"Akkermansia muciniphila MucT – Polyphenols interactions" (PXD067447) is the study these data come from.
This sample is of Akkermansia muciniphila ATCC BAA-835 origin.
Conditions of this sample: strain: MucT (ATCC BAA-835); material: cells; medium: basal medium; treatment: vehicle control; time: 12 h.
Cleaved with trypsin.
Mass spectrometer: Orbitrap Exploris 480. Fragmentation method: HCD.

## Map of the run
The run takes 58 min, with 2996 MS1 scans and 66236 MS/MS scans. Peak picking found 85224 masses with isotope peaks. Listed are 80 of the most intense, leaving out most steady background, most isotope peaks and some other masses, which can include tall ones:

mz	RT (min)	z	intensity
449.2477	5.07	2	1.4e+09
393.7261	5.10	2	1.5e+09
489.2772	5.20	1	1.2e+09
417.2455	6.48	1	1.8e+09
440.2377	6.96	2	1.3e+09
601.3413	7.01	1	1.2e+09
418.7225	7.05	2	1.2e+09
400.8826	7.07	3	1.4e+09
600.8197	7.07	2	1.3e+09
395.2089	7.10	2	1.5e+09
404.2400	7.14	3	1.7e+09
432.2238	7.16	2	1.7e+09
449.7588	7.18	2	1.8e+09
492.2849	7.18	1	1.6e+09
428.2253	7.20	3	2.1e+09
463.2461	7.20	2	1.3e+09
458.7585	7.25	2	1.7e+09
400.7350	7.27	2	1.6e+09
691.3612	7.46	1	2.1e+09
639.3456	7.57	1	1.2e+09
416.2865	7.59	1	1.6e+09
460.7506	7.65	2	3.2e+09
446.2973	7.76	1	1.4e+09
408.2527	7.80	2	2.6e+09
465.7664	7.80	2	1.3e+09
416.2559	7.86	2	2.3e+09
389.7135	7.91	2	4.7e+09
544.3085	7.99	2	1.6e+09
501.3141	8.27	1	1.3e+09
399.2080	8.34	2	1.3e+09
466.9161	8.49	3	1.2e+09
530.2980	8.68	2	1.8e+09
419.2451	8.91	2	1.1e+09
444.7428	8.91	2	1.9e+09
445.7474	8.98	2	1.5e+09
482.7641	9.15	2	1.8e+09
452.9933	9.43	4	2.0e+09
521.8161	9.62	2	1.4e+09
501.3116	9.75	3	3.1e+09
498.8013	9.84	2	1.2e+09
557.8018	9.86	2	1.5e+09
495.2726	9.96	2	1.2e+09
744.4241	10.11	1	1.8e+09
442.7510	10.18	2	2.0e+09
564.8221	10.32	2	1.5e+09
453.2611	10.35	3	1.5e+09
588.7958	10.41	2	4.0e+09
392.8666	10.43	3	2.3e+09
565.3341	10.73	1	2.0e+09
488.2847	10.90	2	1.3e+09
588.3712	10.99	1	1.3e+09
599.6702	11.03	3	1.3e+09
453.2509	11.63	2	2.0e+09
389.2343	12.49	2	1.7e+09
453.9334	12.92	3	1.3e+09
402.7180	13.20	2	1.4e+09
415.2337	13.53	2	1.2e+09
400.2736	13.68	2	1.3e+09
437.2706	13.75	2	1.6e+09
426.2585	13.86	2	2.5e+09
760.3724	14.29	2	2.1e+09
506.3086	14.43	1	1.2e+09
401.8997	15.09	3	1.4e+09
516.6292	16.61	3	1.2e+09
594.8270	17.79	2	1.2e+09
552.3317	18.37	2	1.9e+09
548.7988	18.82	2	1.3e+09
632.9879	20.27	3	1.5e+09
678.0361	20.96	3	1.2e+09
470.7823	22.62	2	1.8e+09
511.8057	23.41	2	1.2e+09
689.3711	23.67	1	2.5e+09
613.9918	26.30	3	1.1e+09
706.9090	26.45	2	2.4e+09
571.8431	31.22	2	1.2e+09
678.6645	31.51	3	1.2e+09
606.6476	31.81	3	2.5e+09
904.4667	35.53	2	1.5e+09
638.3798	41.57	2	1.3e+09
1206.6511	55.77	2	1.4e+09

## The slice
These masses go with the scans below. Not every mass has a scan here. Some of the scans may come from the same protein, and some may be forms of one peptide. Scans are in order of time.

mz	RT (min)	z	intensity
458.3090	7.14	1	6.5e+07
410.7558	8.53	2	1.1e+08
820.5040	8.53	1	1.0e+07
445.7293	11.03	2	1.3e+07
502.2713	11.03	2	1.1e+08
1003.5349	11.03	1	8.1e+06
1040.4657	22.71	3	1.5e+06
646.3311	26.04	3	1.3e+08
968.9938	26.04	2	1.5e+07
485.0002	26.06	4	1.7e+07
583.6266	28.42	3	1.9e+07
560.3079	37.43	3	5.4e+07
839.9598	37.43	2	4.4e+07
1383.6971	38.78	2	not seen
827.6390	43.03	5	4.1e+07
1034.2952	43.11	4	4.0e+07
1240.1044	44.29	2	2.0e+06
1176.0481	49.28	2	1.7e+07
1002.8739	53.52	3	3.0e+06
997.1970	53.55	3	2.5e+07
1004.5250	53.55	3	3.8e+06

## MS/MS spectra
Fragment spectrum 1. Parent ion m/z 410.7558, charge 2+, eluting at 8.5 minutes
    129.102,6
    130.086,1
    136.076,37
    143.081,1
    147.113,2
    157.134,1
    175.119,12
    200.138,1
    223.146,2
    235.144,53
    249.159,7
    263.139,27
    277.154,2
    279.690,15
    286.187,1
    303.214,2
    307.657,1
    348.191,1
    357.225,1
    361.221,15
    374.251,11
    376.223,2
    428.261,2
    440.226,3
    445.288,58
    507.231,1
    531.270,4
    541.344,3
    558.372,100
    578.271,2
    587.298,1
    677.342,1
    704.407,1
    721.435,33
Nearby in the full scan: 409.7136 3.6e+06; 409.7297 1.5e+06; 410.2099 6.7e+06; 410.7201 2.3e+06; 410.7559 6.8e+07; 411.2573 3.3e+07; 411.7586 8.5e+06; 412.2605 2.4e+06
Assignments: 175.119 -> y1 +R | 303.214 -> y2 +K | 374.251 -> y3 +A | 445.288 -> y4 +A | 223.146 -> y4++ | 558.372 -> y5 +I | 279.690 -> y5++ | 721.435 -> y6 +Y | 361.221 -> y6++ | 263.139 -> b2 +VY | 376.223 -> b3 +I | 286.187 -> y2-NH3 | 357.225 -> y3-NH3 | 428.261 -> y4-NH3 | 541.344 -> y5-NH3 | 704.407 -> y6-NH3 | 235.144 -> a2 | 143.081 -> int. AA | 200.138 -> int. AK | 249.159 -> int. YI-CO | 277.154 -> int. YI | 348.191 -> int. YIA | 136.076 -> Y immonium
Possible peptides:
1. VYIAAKR [firm, 99%]
Protein: DNA-directed RNA polymerase subunit beta (rpoB, B2UQY2)

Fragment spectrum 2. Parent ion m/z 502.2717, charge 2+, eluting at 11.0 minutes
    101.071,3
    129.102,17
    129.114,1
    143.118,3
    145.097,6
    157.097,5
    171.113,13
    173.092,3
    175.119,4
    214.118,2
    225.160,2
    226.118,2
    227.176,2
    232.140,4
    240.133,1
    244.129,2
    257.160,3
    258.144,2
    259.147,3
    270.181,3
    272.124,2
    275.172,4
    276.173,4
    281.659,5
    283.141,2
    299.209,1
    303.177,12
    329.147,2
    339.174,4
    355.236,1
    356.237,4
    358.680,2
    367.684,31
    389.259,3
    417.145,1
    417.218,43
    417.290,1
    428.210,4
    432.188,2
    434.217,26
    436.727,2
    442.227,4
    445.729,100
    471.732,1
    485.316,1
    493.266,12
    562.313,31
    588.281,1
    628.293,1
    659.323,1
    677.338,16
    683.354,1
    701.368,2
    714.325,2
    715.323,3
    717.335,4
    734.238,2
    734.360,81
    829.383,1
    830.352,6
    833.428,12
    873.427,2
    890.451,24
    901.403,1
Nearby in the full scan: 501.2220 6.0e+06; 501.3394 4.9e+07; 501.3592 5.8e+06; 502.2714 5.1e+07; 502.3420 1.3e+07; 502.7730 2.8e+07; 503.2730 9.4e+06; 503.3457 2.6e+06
Assignments: 175.119 -> y1 +R | 232.140 -> y2 +G | 303.177 -> y3 +A | 434.217 -> y4 +M | 562.313 -> y5 +K | 281.659 -> y5++ | 677.338 -> y6 +D | 339.174 -> y6++ | 734.360 -> y7 +G | 367.684 -> y7++ | 833.428 -> y8 +V | 417.218 -> y8++ | 890.451 -> y9 +G | 445.729 -> y9++ | 171.113 -> b2 +LG | 270.181 -> b3 +V | 442.227 -> b5 +GD | 701.368 -> b7 +KM | 659.323 -> y6-H2O | 717.335 -> y7-NH3 | 358.680 -> y7-H2O++ | 873.427 -> y9-NH3 | 436.727 -> y9-H2O++ | 683.354 -> b7-H2O | 143.118 -> a2 | 493.266 -> prec-H2O++ | 129.102 -> int. GV-CO | 157.097 -> int. GV | 214.118 -> int. GVG | 244.129 -> int. DK | 272.124 -> int. VGD | 329.147 -> int. GVGD | 432.188 -> int. GDKM | 129.114 -> R immonium
Possible peptides:
1. LGVGDKMAGR [firm, 99%]
Protein: DNA-directed RNA polymerase subunit beta (rpoB, B2UQY2)

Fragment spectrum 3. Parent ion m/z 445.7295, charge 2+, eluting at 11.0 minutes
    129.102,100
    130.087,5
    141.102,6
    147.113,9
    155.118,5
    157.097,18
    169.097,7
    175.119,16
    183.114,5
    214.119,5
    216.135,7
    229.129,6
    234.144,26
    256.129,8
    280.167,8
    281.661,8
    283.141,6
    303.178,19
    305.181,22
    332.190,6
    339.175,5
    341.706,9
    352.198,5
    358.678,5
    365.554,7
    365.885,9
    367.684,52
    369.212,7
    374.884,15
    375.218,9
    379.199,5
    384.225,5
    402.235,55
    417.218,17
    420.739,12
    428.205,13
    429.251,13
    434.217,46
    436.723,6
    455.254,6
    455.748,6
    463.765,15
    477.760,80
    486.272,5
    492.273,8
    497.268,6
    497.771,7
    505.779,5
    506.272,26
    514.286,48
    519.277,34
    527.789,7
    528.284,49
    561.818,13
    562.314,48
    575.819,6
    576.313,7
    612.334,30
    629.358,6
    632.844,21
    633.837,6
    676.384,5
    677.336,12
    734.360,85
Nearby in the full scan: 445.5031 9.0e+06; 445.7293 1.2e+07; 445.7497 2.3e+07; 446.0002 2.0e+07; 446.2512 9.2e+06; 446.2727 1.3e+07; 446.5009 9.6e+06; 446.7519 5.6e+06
Relative to scan 2, this peptide measures about 113.08 Da lighter. The two peak together, so the shorter may have broken off the longer in the ion source. The peaks in common include that scan's y4, y5, y5++, y6, y6++, y7, y7++ and y8++. Moved by the same mass: scan 2's b3 to 157.097 (b2 here).
Assignments: 175.119 -> y1 +R | 303.178 -> y3 +AG | 434.217 -> y4 +M | 562.314 -> y5 +K | 281.661 -> y5++ | 677.336 -> y6 +D | 339.175 -> y6++ | 734.360 -> y7 +G | 367.684 -> y7++ | 417.218 -> y8++ +V | 157.097 -> b2 +GV | 214.119 -> b3 +G | 358.678 -> b8++ | 129.102 -> a2 | 436.723 -> prec-H2O++
Possible peptides:
1. GVGDKMAGR [firm, 99%]
Protein: DNA-directed RNA polymerase subunit beta (rpoB, B2UQY2)

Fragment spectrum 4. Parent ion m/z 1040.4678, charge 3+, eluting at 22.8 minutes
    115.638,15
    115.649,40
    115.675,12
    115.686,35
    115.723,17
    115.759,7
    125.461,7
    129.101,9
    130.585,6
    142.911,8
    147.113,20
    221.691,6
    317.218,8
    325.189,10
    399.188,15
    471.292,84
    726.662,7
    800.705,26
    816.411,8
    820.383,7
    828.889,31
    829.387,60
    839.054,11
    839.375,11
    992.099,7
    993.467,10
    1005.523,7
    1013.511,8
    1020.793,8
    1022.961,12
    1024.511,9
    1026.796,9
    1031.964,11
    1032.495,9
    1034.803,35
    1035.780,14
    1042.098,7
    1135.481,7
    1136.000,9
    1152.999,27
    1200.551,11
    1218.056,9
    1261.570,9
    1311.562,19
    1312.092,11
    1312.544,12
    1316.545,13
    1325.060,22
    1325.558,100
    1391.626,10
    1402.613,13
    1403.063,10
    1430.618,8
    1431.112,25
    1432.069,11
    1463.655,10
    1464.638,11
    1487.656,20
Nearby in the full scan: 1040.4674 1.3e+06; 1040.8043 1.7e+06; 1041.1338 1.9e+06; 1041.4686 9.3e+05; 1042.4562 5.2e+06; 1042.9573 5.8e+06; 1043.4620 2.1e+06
Assignments: 147.113 -> y1 +K | 317.218 -> y3 +GL | 471.292 -> y5 +PG | 816.411 -> y8 +ESE | 1463.655 -> y14 | 1135.481 -> b9 | 828.889 -> b13++ | 1022.961 -> b16++ +QME | 1325.060 -> b22++ | 1430.618 -> b25++ +PGG | 129.101 -> y1-H2O | 820.383 -> b13-NH3++ | 1316.545 -> b22-NH3++ | 1034.803 -> prec-NH3+++ | 325.189 -> int. PGGL | 829.387 -> b13++ isotope | 1431.112 -> b25++ isotope
Possible peptides:
1. FTELDDEREHRLDQMESGDESEPGGLK [good, 90%]
Protein: DNA-directed RNA polymerase subunit beta (rpoB, B2UQY2)

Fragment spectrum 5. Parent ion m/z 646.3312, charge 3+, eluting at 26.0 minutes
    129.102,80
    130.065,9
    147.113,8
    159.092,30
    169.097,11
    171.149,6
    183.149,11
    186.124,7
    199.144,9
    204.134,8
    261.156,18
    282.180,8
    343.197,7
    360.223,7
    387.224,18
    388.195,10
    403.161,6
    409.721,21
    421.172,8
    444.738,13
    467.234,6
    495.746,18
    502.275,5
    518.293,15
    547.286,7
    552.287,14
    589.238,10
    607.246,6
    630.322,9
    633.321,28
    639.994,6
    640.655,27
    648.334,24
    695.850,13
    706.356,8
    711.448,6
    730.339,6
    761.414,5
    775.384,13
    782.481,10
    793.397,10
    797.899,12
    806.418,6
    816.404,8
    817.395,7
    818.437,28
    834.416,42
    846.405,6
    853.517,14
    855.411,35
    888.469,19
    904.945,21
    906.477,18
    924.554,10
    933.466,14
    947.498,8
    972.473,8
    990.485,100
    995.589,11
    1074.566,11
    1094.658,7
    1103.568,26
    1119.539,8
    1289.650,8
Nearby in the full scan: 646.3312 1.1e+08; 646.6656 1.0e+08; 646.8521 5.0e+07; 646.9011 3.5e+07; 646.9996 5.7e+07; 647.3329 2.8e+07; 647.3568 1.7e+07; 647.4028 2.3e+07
Assignments: 147.113 -> y1 +K | 204.134 -> y2 +G | 261.156 -> y3 +G | 360.223 -> y4 +V | 518.293 -> y6 +GT | 633.321 -> y7 +D | 761.414 -> y8 +K | 818.437 -> y9 +G | 409.721 -> y9++ | 933.466 -> y10 +D | 467.234 -> y10++ | 990.485 -> y11 +G | 495.746 -> y11++ | 1103.568 -> y12 +I | 552.287 -> y12++ | 1289.650 -> y13 +W | 695.850 -> y14++ +T | 797.899 -> y16++ +GF | 855.411 -> y17++ +D | 904.945 -> y18++ +V | 343.197 -> b3 +KVD | 547.286 -> b5 +GF | 648.334 -> b6 +T | 834.416 -> b7 +W | 947.498 -> b8 +I | 1119.539 -> b10 +GD | 129.102 -> y1-H2O | 186.124 -> y2-H2O | 972.473 -> y11-H2O | 846.405 -> y17-H2O++ | 630.322 -> b6-H2O | 816.404 -> b7-H2O | 817.395 -> b7-NH3 | 730.339 -> b14-NH3++ | 806.418 -> a7 | 640.655 -> prec-NH3+++ | 421.172 -> int. DGFT | 159.092 -> W immonium
Possible peptides:
1. KVDGFTWIGDGKDGTVGGK [firm, 99%]
Protein: DNA-directed RNA polymerase subunit beta (rpoB, B2UQY2)
Another precursor seems to contribute: VVVAAAAAPVSLPK/2 at m/z 646.90, with 199.144 -> b2 | 782.481 -> y8 | 853.517 -> y9 | 924.554 -> y10 | 995.589 -> y11 | 1094.658 -> y12

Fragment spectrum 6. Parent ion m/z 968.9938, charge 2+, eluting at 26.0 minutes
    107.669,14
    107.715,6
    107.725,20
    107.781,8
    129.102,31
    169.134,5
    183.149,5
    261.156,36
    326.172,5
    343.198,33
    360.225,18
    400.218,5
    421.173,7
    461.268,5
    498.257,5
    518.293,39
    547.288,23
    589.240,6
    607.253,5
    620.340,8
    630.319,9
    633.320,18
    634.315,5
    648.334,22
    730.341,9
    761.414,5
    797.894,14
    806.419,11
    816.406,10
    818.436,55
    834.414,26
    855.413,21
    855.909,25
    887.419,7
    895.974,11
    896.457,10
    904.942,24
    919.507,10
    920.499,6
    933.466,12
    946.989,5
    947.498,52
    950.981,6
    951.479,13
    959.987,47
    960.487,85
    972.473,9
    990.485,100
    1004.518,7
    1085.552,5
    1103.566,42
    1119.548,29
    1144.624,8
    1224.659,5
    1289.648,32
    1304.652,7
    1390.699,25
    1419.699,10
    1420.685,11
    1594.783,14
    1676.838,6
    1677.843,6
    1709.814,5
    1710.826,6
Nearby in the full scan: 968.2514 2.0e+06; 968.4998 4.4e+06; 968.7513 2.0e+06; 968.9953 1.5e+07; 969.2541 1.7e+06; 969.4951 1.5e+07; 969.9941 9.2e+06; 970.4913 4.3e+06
The same neutral mass as scan 5, in a different charge state and at about the same time. The peaks in common include that scan's y9, y10, y11, y12, y13, y16++, y17++ and y18++.
Assignments: 261.156 -> y3 +GGK | 360.225 -> y4 +V | 461.268 -> y5 +T | 518.293 -> y6 +G | 633.320 -> y7 +D | 761.414 -> y8 +K | 818.436 -> y9 +G | 933.466 -> y10 +D | 990.485 -> y11 +G | 1103.566 -> y12 +I | 1289.648 -> y13 +W | 1390.699 -> y14 +T | 1594.783 -> y16 +GF | 797.894 -> y16++ | 1709.814 -> y17 +D | 855.413 -> y17++ | 904.942 -> y18++ +V | 343.198 -> b3 +KVD | 400.218 -> b4 +G | 547.288 -> b5 +F | 648.334 -> b6 +T | 834.414 -> b7 +W | 947.498 -> b8 +I | 1004.518 -> b9 +G | 1119.548 -> b10 +D | 1304.652 -> b12 +GK | 1419.699 -> b13 +D | 1676.838 -> b16 +GTV | 129.102 -> y1-H2O | 972.473 -> y11-H2O | 1085.552 -> y12-H2O | 326.172 -> b3-NH3 | 630.319 -> b6-H2O | 816.406 -> b7-H2O | 730.341 -> b14-NH3++ | 887.419 -> b18-NH3++ | 620.340 -> a6 | 806.419 -> a7 | 919.507 -> a8 | 959.987 -> prec-H2O++ | 960.487 -> prec-NH3++ | 421.173 -> int. DGFT | 855.909 -> y17++ isotope | 1677.843 -> b16 isotope | 1710.826 -> y17 isotope
Possible peptides:
1. KVDGFTWIGDGKDGTVGGK [firm, 99%]
Protein: DNA-directed RNA polymerase subunit beta (rpoB, B2UQY2)

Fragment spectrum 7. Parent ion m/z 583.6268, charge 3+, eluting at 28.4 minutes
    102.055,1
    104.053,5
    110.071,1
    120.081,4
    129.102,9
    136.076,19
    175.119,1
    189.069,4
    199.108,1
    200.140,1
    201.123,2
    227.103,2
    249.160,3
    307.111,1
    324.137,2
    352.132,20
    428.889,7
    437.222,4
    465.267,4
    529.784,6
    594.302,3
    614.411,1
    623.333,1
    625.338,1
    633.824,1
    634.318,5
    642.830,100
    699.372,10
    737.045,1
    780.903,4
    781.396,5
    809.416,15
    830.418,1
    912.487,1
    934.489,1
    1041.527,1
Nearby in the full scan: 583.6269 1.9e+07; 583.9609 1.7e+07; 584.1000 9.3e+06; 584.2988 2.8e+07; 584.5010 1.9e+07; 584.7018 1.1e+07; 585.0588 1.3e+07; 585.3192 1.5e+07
Assignments: 175.119 -> y1 +R | 614.411 -> y5 | 465.267 -> y8++ +GEE | 529.784 -> y9++ +E | 594.302 -> y10++ +E | 642.830 -> y11++ +P | 699.372 -> y12++ +I | 780.903 -> y13++ +Y | 809.416 -> y14++ +G | 189.069 -> b2 +MG | 352.132 -> b3 +Y | 912.487 -> y8-NH3 | 1041.527 -> y9-NH3 | 633.824 -> y11-H2O++ | 634.318 -> y11-NH3++ | 324.137 -> a3 | 199.108 -> int. PE-CO | 227.103 -> int. PE | 102.055 -> E immonium | 104.053 -> M immonium | 136.076 -> Y immonium
Possible peptides:
1. MGYIPEEGEELRIGR [firm, 99%]
Protein: HlyC/CorC family transporter (Amuc_0555, B2UP23)

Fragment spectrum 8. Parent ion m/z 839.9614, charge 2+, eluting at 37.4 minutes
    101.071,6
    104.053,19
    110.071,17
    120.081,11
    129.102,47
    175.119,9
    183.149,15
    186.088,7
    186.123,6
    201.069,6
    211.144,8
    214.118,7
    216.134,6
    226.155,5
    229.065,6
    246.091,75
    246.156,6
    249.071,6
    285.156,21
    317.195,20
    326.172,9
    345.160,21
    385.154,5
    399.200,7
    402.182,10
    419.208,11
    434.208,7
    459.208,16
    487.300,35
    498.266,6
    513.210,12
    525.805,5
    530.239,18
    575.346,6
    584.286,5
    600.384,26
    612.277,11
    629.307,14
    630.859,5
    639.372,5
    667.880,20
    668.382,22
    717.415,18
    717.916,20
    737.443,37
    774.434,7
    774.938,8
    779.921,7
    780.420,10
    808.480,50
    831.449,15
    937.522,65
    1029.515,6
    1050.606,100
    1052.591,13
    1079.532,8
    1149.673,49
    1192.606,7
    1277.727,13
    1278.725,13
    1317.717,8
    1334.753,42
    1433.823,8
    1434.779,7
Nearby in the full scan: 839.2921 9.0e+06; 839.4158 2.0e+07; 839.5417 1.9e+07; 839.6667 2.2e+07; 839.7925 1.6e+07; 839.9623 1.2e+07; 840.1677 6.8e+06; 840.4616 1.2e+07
Assignments: 175.119 -> y1 +R | 246.156 -> y2 +A | 317.195 -> y3 +A | 487.300 -> y5 +GI | 600.384 -> y6 +L | 737.443 -> y7 +H | 808.480 -> y8 +A | 937.522 -> y9 +E | 1050.606 -> y10 +L | 525.805 -> y10++ | 1149.673 -> y11 +V | 575.346 -> y11++ | 1277.727 -> y12 +Q | 639.372 -> y12++ | 1334.753 -> y13 +G | 667.880 -> y13++ | 1433.823 -> y14 +V | 717.415 -> y14++ | 774.434 -> y15++ +N | 246.091 -> b2 +MN | 345.160 -> b3 +V | 402.182 -> b4 +G | 530.239 -> b5 +Q | 629.307 -> b6 +V | 1079.532 -> b10 | 1192.606 -> b11 +L | 630.859 -> y12-NH3++ | 1317.717 -> y13-NH3 | 229.065 -> b2-NH3 | 385.154 -> b4-NH3 | 513.210 -> b5-NH3 | 612.277 -> b6-NH3 | 831.449 -> prec-NH3++ | 186.088 -> int. GQ | 186.123 -> int. NV-CO | 214.118 -> int. NV | 285.156 -> int. VGQ | 399.200 -> int. NVGQ | 101.071 -> Q immonium | 104.053 -> M immonium | 110.071 -> H immonium | 668.382 -> y13++ isotope | 717.916 -> y14++ isotope | 774.938 -> y15++ isotope | 1278.725 -> y12 isotope
Possible peptides:
1. MNVGQVLEAHLGIAAR [firm, 99%]
Protein: DNA-directed RNA polymerase subunit beta (rpoB, B2UQY2)

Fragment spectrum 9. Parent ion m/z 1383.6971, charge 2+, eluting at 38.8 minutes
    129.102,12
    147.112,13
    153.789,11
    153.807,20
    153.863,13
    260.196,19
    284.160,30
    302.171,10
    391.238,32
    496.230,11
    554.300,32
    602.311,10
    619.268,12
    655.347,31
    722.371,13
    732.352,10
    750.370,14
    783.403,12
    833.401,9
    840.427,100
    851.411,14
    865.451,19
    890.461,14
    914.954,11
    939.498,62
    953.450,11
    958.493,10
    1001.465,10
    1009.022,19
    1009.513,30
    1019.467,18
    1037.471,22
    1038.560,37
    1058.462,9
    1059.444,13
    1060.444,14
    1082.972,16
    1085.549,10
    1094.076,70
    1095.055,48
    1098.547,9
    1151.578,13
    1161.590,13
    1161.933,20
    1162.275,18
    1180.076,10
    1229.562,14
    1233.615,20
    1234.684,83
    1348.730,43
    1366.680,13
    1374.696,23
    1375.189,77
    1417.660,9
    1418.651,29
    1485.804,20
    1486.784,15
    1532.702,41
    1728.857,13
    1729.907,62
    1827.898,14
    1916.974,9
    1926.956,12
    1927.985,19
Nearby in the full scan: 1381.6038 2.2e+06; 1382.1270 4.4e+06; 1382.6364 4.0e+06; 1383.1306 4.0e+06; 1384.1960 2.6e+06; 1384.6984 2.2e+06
Assignments: 147.112 -> y1 +K | 260.196 -> y2 +L | 391.238 -> y3 +M | 554.300 -> y4 +Y | 655.347 -> y5 +T | 783.403 -> y6 +Q | 840.427 -> y7 +G | 939.498 -> y8 +V | 1038.560 -> y9 +V | 1234.684 -> y11 +PV | 1348.730 -> y12 +N | 1485.804 -> y13 +H | 1729.907 -> y15 +PF | 865.451 -> y15++ | 958.493 -> y17++ +GE | 1009.022 -> y18++ +T | 1094.076 -> y20++ +GL | 1151.578 -> y21++ +D | 302.171 -> b3 +STL | 750.370 -> b7 | 851.411 -> b8 +T | 1037.471 -> b10 +GE | 1418.651 -> b13 +PFH | 1532.702 -> b14 +N | 1827.898 -> b17 +PVV | 1926.956 -> b18 +V | 129.102 -> y1-H2O | 1085.549 -> y20-NH3++ | 284.160 -> b3-H2O | 619.268 -> b6-H2O | 732.352 -> b7-H2O | 833.401 -> b8-H2O | 1019.467 -> b10-H2O | 1098.547 -> b21-NH3++ | 1180.076 -> b22-NH3++ | 722.371 -> a7 | 1374.696 -> prec-H2O++ | 1375.189 -> prec-NH3++ | 496.230 -> int. PFHN
Possible peptides:
1. STLYDGLTGEPFHNPVVVGQTYMLK [firm, 99%]
Protein: DNA-directed RNA polymerase subunit beta (rpoB, B2UQY2)

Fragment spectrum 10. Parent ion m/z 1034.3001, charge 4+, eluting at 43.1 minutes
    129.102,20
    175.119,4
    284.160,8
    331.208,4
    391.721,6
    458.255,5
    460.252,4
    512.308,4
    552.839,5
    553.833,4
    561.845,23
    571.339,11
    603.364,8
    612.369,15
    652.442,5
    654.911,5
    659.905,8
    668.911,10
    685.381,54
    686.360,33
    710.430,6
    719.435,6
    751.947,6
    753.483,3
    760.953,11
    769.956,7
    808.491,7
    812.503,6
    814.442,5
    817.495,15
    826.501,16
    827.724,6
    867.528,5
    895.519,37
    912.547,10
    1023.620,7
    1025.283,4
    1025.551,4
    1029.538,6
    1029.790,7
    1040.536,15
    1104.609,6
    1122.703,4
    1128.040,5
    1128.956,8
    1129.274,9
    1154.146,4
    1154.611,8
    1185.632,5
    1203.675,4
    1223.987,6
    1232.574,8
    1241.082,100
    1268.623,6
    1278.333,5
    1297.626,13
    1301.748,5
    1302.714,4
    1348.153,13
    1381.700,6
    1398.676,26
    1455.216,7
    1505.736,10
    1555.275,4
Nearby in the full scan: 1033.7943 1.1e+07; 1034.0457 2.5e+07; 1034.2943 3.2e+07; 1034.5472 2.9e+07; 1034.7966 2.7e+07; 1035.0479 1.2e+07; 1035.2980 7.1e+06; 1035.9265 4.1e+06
Assignments: 175.119 -> y1 +R | 1104.609 -> y19++ | 1154.146 -> y20++ +V | 1203.675 -> y21++ +V | 1301.748 -> y23++ +PV | 1128.956 -> y30+++ | 1185.632 -> y32+++ +GL | 1223.987 -> y33+++ +D | 1278.333 -> y34+++ +Y | 571.339 -> y10-H2O++ | 685.381 -> y12-NH3++ | 284.160 -> b3-H2O | 1029.790 -> prec-H2O++++
Possible peptides:
1. STLYDGLTGEPFHNPVVVGQTYMLKLNHLVADKIHAR [good, 90%]
Protein: DNA-directed RNA polymerase subunit beta (rpoB, B2UQY2)

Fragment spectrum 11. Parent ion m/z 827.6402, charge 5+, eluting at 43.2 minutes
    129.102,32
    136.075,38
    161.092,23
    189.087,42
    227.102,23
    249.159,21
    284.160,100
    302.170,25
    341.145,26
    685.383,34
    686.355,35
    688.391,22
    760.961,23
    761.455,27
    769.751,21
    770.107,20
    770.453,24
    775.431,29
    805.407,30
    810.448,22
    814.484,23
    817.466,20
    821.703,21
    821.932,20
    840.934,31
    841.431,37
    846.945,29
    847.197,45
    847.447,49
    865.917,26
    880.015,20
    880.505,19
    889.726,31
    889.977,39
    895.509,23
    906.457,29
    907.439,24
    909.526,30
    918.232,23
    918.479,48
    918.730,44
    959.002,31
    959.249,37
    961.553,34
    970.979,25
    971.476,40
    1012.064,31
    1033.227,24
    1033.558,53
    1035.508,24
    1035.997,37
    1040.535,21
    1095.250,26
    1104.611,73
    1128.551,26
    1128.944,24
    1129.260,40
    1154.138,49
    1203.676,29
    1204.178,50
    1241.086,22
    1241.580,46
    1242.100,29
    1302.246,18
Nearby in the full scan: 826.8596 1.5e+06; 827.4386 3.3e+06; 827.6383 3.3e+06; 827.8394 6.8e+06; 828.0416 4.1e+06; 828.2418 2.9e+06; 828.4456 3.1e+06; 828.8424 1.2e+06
The same neutral mass as scan 10, at another charge and at about the same time. Recurring here: scan 10's y19++, y20++, y21++ and y30+++.
Assignments: 810.448 -> y7 | 909.526 -> y8 +V | 814.484 -> y14++ | 880.015 -> y15++ +M | 961.553 -> y16++ +Y | 1012.064 -> y17++ +T | 1104.611 -> y19++ +GQ | 1154.138 -> y20++ +V | 769.751 -> y20+++ | 1203.676 -> y21++ +V | 1033.227 -> y27+++ | 1095.250 -> y29+++ +GE | 1128.944 -> y30+++ +T | 189.087 -> b2 +ST | 302.170 -> b3 +L | 685.383 -> y12-NH3++ | 284.160 -> b3-H2O | 161.092 -> a2 | 136.075 -> Y immonium | 1033.558 -> y27+++ isotope | 1204.178 -> y21++ isotope
Possible peptides:
1. STLYDGLTGEPFHNPVVVGQTYMLKLNHLVADKIHAR [good, 90%]
Protein: DNA-directed RNA polymerase subunit beta (rpoB, B2UQY2)

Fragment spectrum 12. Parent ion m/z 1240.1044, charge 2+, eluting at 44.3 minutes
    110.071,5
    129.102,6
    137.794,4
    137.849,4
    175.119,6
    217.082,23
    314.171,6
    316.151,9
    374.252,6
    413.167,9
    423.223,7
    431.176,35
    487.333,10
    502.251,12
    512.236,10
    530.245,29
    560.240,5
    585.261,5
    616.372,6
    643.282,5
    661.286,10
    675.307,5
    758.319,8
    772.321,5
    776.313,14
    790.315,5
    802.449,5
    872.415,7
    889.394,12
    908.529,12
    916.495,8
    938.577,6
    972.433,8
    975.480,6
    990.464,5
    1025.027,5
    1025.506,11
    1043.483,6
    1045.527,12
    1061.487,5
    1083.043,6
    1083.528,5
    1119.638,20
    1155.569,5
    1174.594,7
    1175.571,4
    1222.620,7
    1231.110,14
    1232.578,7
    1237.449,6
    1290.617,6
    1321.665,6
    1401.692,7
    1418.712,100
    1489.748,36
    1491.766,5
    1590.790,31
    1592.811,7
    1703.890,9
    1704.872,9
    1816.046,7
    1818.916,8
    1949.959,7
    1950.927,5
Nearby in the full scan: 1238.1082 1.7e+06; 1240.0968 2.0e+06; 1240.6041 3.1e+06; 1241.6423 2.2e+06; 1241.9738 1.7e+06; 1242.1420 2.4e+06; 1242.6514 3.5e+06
Assignments: 374.252 -> y3 +ARK | 487.333 -> y4 +L | 616.372 -> y5 +E | 802.449 -> y6 +W | 916.495 -> y7 +N | 1045.527 -> y8 +E | 1174.594 -> y9 +E | 1321.665 -> y10 +F | 1418.712 -> y11 +P | 1489.748 -> y12 +A | 1590.790 -> y13 +T | 1703.890 -> y14 +L | 1818.916 -> y15 +D | 1949.959 -> y16 +M | 975.480 -> y16++ | 1025.027 -> y17++ +V | 217.082 -> b2 +SE | 316.151 -> b3 +V | 431.176 -> b4 +D | 530.245 -> b5 +V | 661.286 -> b6 +M | 776.313 -> b7 +D | 889.394 -> b8 +L | 990.464 -> b9 +T | 1061.487 -> b10 +A | 129.102 -> y1-H2O | 1401.692 -> y11-NH3 | 413.167 -> b4-H2O | 512.236 -> b5-H2O | 643.282 -> b6-H2O | 972.433 -> b9-H2O | 1043.483 -> b10-H2O | 502.251 -> a5 | 1231.110 -> prec-H2O++ | 314.171 -> int. VDV
Possible peptides:
1. SEVDVMDLTAPFEENWELARK [good, 90%]
Protein: HlyC/CorC family transporter (Amuc_0555, B2UP23)

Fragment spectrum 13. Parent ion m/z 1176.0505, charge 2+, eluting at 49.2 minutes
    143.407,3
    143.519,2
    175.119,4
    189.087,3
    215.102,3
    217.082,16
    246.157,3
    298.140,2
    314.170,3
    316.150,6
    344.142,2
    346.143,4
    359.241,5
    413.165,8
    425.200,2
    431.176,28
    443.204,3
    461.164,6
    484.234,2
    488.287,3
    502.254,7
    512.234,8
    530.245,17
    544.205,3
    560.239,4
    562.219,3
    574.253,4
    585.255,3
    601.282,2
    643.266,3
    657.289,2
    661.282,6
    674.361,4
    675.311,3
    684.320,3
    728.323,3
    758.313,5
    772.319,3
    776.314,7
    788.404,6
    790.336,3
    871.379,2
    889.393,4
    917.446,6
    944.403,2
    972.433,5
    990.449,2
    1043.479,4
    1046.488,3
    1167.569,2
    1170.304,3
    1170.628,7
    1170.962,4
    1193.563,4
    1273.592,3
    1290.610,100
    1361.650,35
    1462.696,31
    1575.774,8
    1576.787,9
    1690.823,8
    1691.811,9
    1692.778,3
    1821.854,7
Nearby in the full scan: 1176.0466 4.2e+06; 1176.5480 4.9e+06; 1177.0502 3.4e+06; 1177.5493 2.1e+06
Relative to scan 12, this peptide measures about 128.11 Da lighter. The peaks in common include that scan's b2, b3, b4, b5, b6, b7, b8 and b9. Moved by the same mass: scan 12's y7 to 788.404 (y6 here), y9 to 1046.488 (y8 here), y10 to 1193.563 (y9 here), y11 to 1290.610 (y10 here), y12 to 1361.650 (y11 here).
Assignments: 175.119 -> y1 +R | 246.157 -> y2 +A | 359.241 -> y3 +L | 488.287 -> y4 +E | 674.361 -> y5 +W | 788.404 -> y6 +N | 917.446 -> y7 +E | 1046.488 -> y8 +E | 1193.563 -> y9 +F | 1290.610 -> y10 +P | 1361.650 -> y11 +A | 1462.696 -> y12 +T | 1575.774 -> y13 +L | 1690.823 -> y14 +D | 1821.854 -> y15 +M | 217.082 -> b2 +SE | 316.150 -> b3 +V | 431.176 -> b4 +D | 530.245 -> b5 +V | 661.282 -> b6 +M | 776.314 -> b7 +D | 889.393 -> b8 +L | 990.449 -> b9 +T | 1273.592 -> y10-NH3 | 298.140 -> b3-H2O | 413.165 -> b4-H2O | 512.234 -> b5-H2O | 871.379 -> b8-H2O | 972.433 -> b9-H2O | 1043.479 -> b10-H2O | 189.087 -> a2 | 502.254 -> a5 | 215.102 -> int. VD | 314.170 -> int. VDV | 346.143 -> int. DVM | 1576.787 -> y13 isotope
Possible peptides:
1. SEVDVMDLTAPFEENWELAR [firm, 99%]
Protein: HlyC/CorC family transporter (Amuc_0555, B2UP23)

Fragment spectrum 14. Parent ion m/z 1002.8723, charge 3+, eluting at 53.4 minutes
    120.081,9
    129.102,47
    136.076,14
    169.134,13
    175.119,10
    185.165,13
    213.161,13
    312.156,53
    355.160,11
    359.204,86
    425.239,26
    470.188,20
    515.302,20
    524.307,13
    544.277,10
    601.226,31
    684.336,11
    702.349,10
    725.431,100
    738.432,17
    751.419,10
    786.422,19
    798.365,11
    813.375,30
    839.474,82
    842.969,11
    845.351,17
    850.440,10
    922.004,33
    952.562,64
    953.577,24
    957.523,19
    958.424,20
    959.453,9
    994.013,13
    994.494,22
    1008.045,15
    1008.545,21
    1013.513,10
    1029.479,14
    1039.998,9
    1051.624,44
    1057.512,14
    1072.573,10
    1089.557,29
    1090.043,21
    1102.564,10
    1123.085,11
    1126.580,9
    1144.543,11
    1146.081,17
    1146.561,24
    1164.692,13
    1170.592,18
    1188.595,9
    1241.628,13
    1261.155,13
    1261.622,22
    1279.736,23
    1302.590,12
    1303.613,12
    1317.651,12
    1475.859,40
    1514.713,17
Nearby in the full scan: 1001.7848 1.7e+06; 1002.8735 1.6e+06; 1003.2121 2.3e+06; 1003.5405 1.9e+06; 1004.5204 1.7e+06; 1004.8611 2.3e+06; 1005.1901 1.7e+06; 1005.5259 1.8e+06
Assignments: 175.119 -> y1 +R | 359.204 -> y3 +PS | 725.431 -> y7 | 839.474 -> y8 +N | 952.562 -> y9 +L | 1051.624 -> y10 +V | 1279.736 -> y12 +DI | 1475.859 -> y14 +PV | 738.432 -> y14++ | 213.161 -> b2 +IV | 185.165 -> a2 | 312.156 -> int. PVD | 355.160 -> int. PEQ | 425.239 -> int. PVDI | 470.188 -> int. PEQD | 524.307 -> int. PVDIV | 544.277 -> int. PFLAD | 120.081 -> F immonium
Possible peptides:
1. IVPEQDM[Oxidation]PFLADGTPVDIVLNPLGVPSR picked at isotope +1 [fair, 80%]
2. something unlisted [speculative, 20%]
Protein: DNA-directed RNA polymerase subunit beta (rpoB, B2UQY2), if the peptide is right

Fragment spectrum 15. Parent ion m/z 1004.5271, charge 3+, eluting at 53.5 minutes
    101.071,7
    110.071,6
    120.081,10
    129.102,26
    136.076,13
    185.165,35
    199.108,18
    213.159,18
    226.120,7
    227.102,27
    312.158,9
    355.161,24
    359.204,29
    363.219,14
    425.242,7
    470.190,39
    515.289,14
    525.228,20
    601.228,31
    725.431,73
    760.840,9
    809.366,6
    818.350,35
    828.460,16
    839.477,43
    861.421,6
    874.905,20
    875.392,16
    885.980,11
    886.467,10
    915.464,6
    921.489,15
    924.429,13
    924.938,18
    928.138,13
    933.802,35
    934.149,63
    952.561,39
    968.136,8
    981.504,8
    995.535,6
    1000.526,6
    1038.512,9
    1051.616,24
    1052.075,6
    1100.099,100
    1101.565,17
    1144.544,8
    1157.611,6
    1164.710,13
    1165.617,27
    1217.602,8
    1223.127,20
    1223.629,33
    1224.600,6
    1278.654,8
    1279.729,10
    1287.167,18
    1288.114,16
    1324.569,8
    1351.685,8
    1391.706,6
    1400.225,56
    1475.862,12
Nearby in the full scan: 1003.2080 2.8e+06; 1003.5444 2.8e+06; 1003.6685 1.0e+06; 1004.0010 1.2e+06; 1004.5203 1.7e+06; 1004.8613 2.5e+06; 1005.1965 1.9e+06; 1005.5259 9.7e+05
Assignments: 359.204 -> y3 +PSR | 515.289 -> y5 +GV | 725.431 -> y7 +PL | 363.219 -> y7++ | 839.477 -> y8 +N | 952.561 -> y9 +L | 1051.616 -> y10 +V | 1164.710 -> y11 +I | 1279.729 -> y12 +D | 1475.862 -> y14 +PV | 885.980 -> y17++ +D[Cation:Na]GT | 921.489 -> y18++ +A | 1100.099 -> y21++ +PFL | 1165.617 -> y22++ +M | 1223.127 -> y23++ +D | 1287.167 -> y24++ +Q | 1351.685 -> y25++ +E | 1400.225 -> y26++ +P | 933.802 -> y26+++ | 213.159 -> b2 +IV | 1278.654 -> y24-NH3++ | 1391.706 -> y26-NH3++ | 1223.629 -> b11-H2O | 1224.600 -> b11-NH3 | 185.165 -> a2 | 199.108 -> int. TP | 227.102 -> int. PE | 312.158 -> int. PVD | 355.161 -> int. PEQ | 425.242 -> int. PVDI | 470.190 -> int. PEQD | 601.228 -> int. PEQDM | 101.071 -> Q immonium | 120.081 -> F immonium
Possible peptides:
1. IVPEQDMPFLADGTPVDIVLNPLGVPSR with a sodium ion in place of a proton (+21.982 Da) (unlocalised) [good, 90%]
Protein: DNA-directed RNA polymerase subunit beta (rpoB, B2UQY2)

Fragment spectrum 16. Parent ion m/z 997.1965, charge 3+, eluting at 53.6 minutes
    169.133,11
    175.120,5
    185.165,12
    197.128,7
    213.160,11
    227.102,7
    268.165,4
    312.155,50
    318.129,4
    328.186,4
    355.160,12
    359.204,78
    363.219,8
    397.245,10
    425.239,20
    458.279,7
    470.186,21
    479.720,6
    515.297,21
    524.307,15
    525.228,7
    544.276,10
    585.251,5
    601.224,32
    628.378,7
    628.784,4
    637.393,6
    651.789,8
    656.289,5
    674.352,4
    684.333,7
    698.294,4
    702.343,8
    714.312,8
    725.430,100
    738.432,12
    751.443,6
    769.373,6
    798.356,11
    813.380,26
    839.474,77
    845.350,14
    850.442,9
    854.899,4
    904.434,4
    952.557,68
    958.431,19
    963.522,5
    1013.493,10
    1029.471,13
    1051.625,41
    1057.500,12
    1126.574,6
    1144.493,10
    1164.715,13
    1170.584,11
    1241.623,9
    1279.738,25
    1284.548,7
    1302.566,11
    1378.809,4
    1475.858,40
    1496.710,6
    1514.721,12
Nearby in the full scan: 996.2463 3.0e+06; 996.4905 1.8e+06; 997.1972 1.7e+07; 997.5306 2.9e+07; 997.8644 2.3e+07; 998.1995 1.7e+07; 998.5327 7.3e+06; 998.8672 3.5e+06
Relative to scan 15, the neutral mass is about 21.99 Da lighter. The peaks in common include scan 15's y7, y7++, y8, y9, y10, y11, y12 and y14.
Assignments: 175.120 -> y1 +R | 359.204 -> y3 +PS | 515.297 -> y5 +GV | 628.378 -> y6 +L | 725.430 -> y7 +P | 363.219 -> y7++ | 839.474 -> y8 +N | 952.557 -> y9 +L | 1051.625 -> y10 +V | 1164.715 -> y11 +I | 1279.738 -> y12 +D | 1378.809 -> y13 +V | 1475.858 -> y14 +P | 738.432 -> y14++ | 213.160 -> b2 +IV | 813.380 -> b7 | 1057.500 -> b9 +PF | 1170.584 -> b10 +L | 1241.623 -> b11 +A | 1514.721 -> b14 +DGT | 1496.710 -> b14-H2O | 185.165 -> a2 | 169.133 -> int. VP-CO | 197.128 -> int. VP | 227.102 -> int. PE | 268.165 -> int. PLG | 312.155 -> int. PVD | 328.186 -> int. VDI | 355.160 -> int. PEQ | 425.239 -> int. PVDI | 470.186 -> int. PEQD | 524.307 -> int. PVDIV | 544.276 -> int. PFLAD | 601.224 -> int. PEQDM | 637.393 -> int. PVDIVL
Possible peptides:
1. IVPEQDMPFLADGTPVDIVLNPLGVPSR [firm, 99%]
Protein: DNA-directed RNA polymerase subunit beta (rpoB, B2UQY2)

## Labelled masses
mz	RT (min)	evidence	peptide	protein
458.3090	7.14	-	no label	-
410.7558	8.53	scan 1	VYIAAKR	rpoB
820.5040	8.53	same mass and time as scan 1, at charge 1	VYIAAKR	rpoB
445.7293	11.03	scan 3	GVGDKMAGR	rpoB
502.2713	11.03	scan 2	LGVGDKMAGR	rpoB
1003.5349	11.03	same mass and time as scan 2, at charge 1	LGVGDKMAGR	rpoB
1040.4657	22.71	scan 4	FTELDDEREHRLDQMESGDESEPGGLK	rpoB
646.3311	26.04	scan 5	KVDGFTWIGDGKDGTVGGK	rpoB
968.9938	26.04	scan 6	KVDGFTWIGDGKDGTVGGK	rpoB
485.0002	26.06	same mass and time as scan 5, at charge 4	KVDGFTWIGDGKDGTVGGK	rpoB
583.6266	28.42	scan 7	MGYIPEEGEELRIGR	HlyC/CorC family transporter (B2UP23)
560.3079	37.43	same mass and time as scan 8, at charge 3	MNVGQVLEAHLGIAAR	rpoB
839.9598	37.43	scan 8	MNVGQVLEAHLGIAAR	rpoB
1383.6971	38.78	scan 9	STLYDGLTGEPFHNPVVVGQTYMLK	rpoB
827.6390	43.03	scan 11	STLYDGLTGEPFHNPVVVGQTYMLKLNHLVADKIHAR	rpoB
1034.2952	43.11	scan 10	STLYDGLTGEPFHNPVVVGQTYMLKLNHLVADKIHAR	rpoB
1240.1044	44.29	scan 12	SEVDVMDLTAPFEENWELARK	HlyC/CorC family transporter (B2UP23)
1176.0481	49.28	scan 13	SEVDVMDLTAPFEENWELAR	HlyC/CorC family transporter (B2UP23)
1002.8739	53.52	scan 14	IVPEQDM[Oxidation]PFLADGTPVDIVLNPLGVPSR picked at isotope +1 (uncertain)	rpoB, if the peptide is right
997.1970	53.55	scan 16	IVPEQDMPFLADGTPVDIVLNPLGVPSR	rpoB
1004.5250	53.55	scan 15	IVPEQDMPFLADGTPVDIVLNPLGVPSR with a sodium ion in place of a proton (+21.982 Da); the site is not settled	rpoB

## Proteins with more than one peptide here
- Scans 1, 2, 3, 4, 5, 6, 8, 9, 10, 11, 15 and 16: 9 peptides of DNA-directed RNA polymerase subunit beta (rpoB, B2UQY2). These scans cover residues 992-1018, 1022-1028, 1030-1039, 1049-1092 and 1120-1175 of its 1312 residues. Scan 14 may belong here too.
- Scans 7, 12 and 13: 3 peptides of HlyC/CorC family transporter (Amuc_0555, B2UP23). These scans cover residues 230-250 and 401-415 of its 443 residues.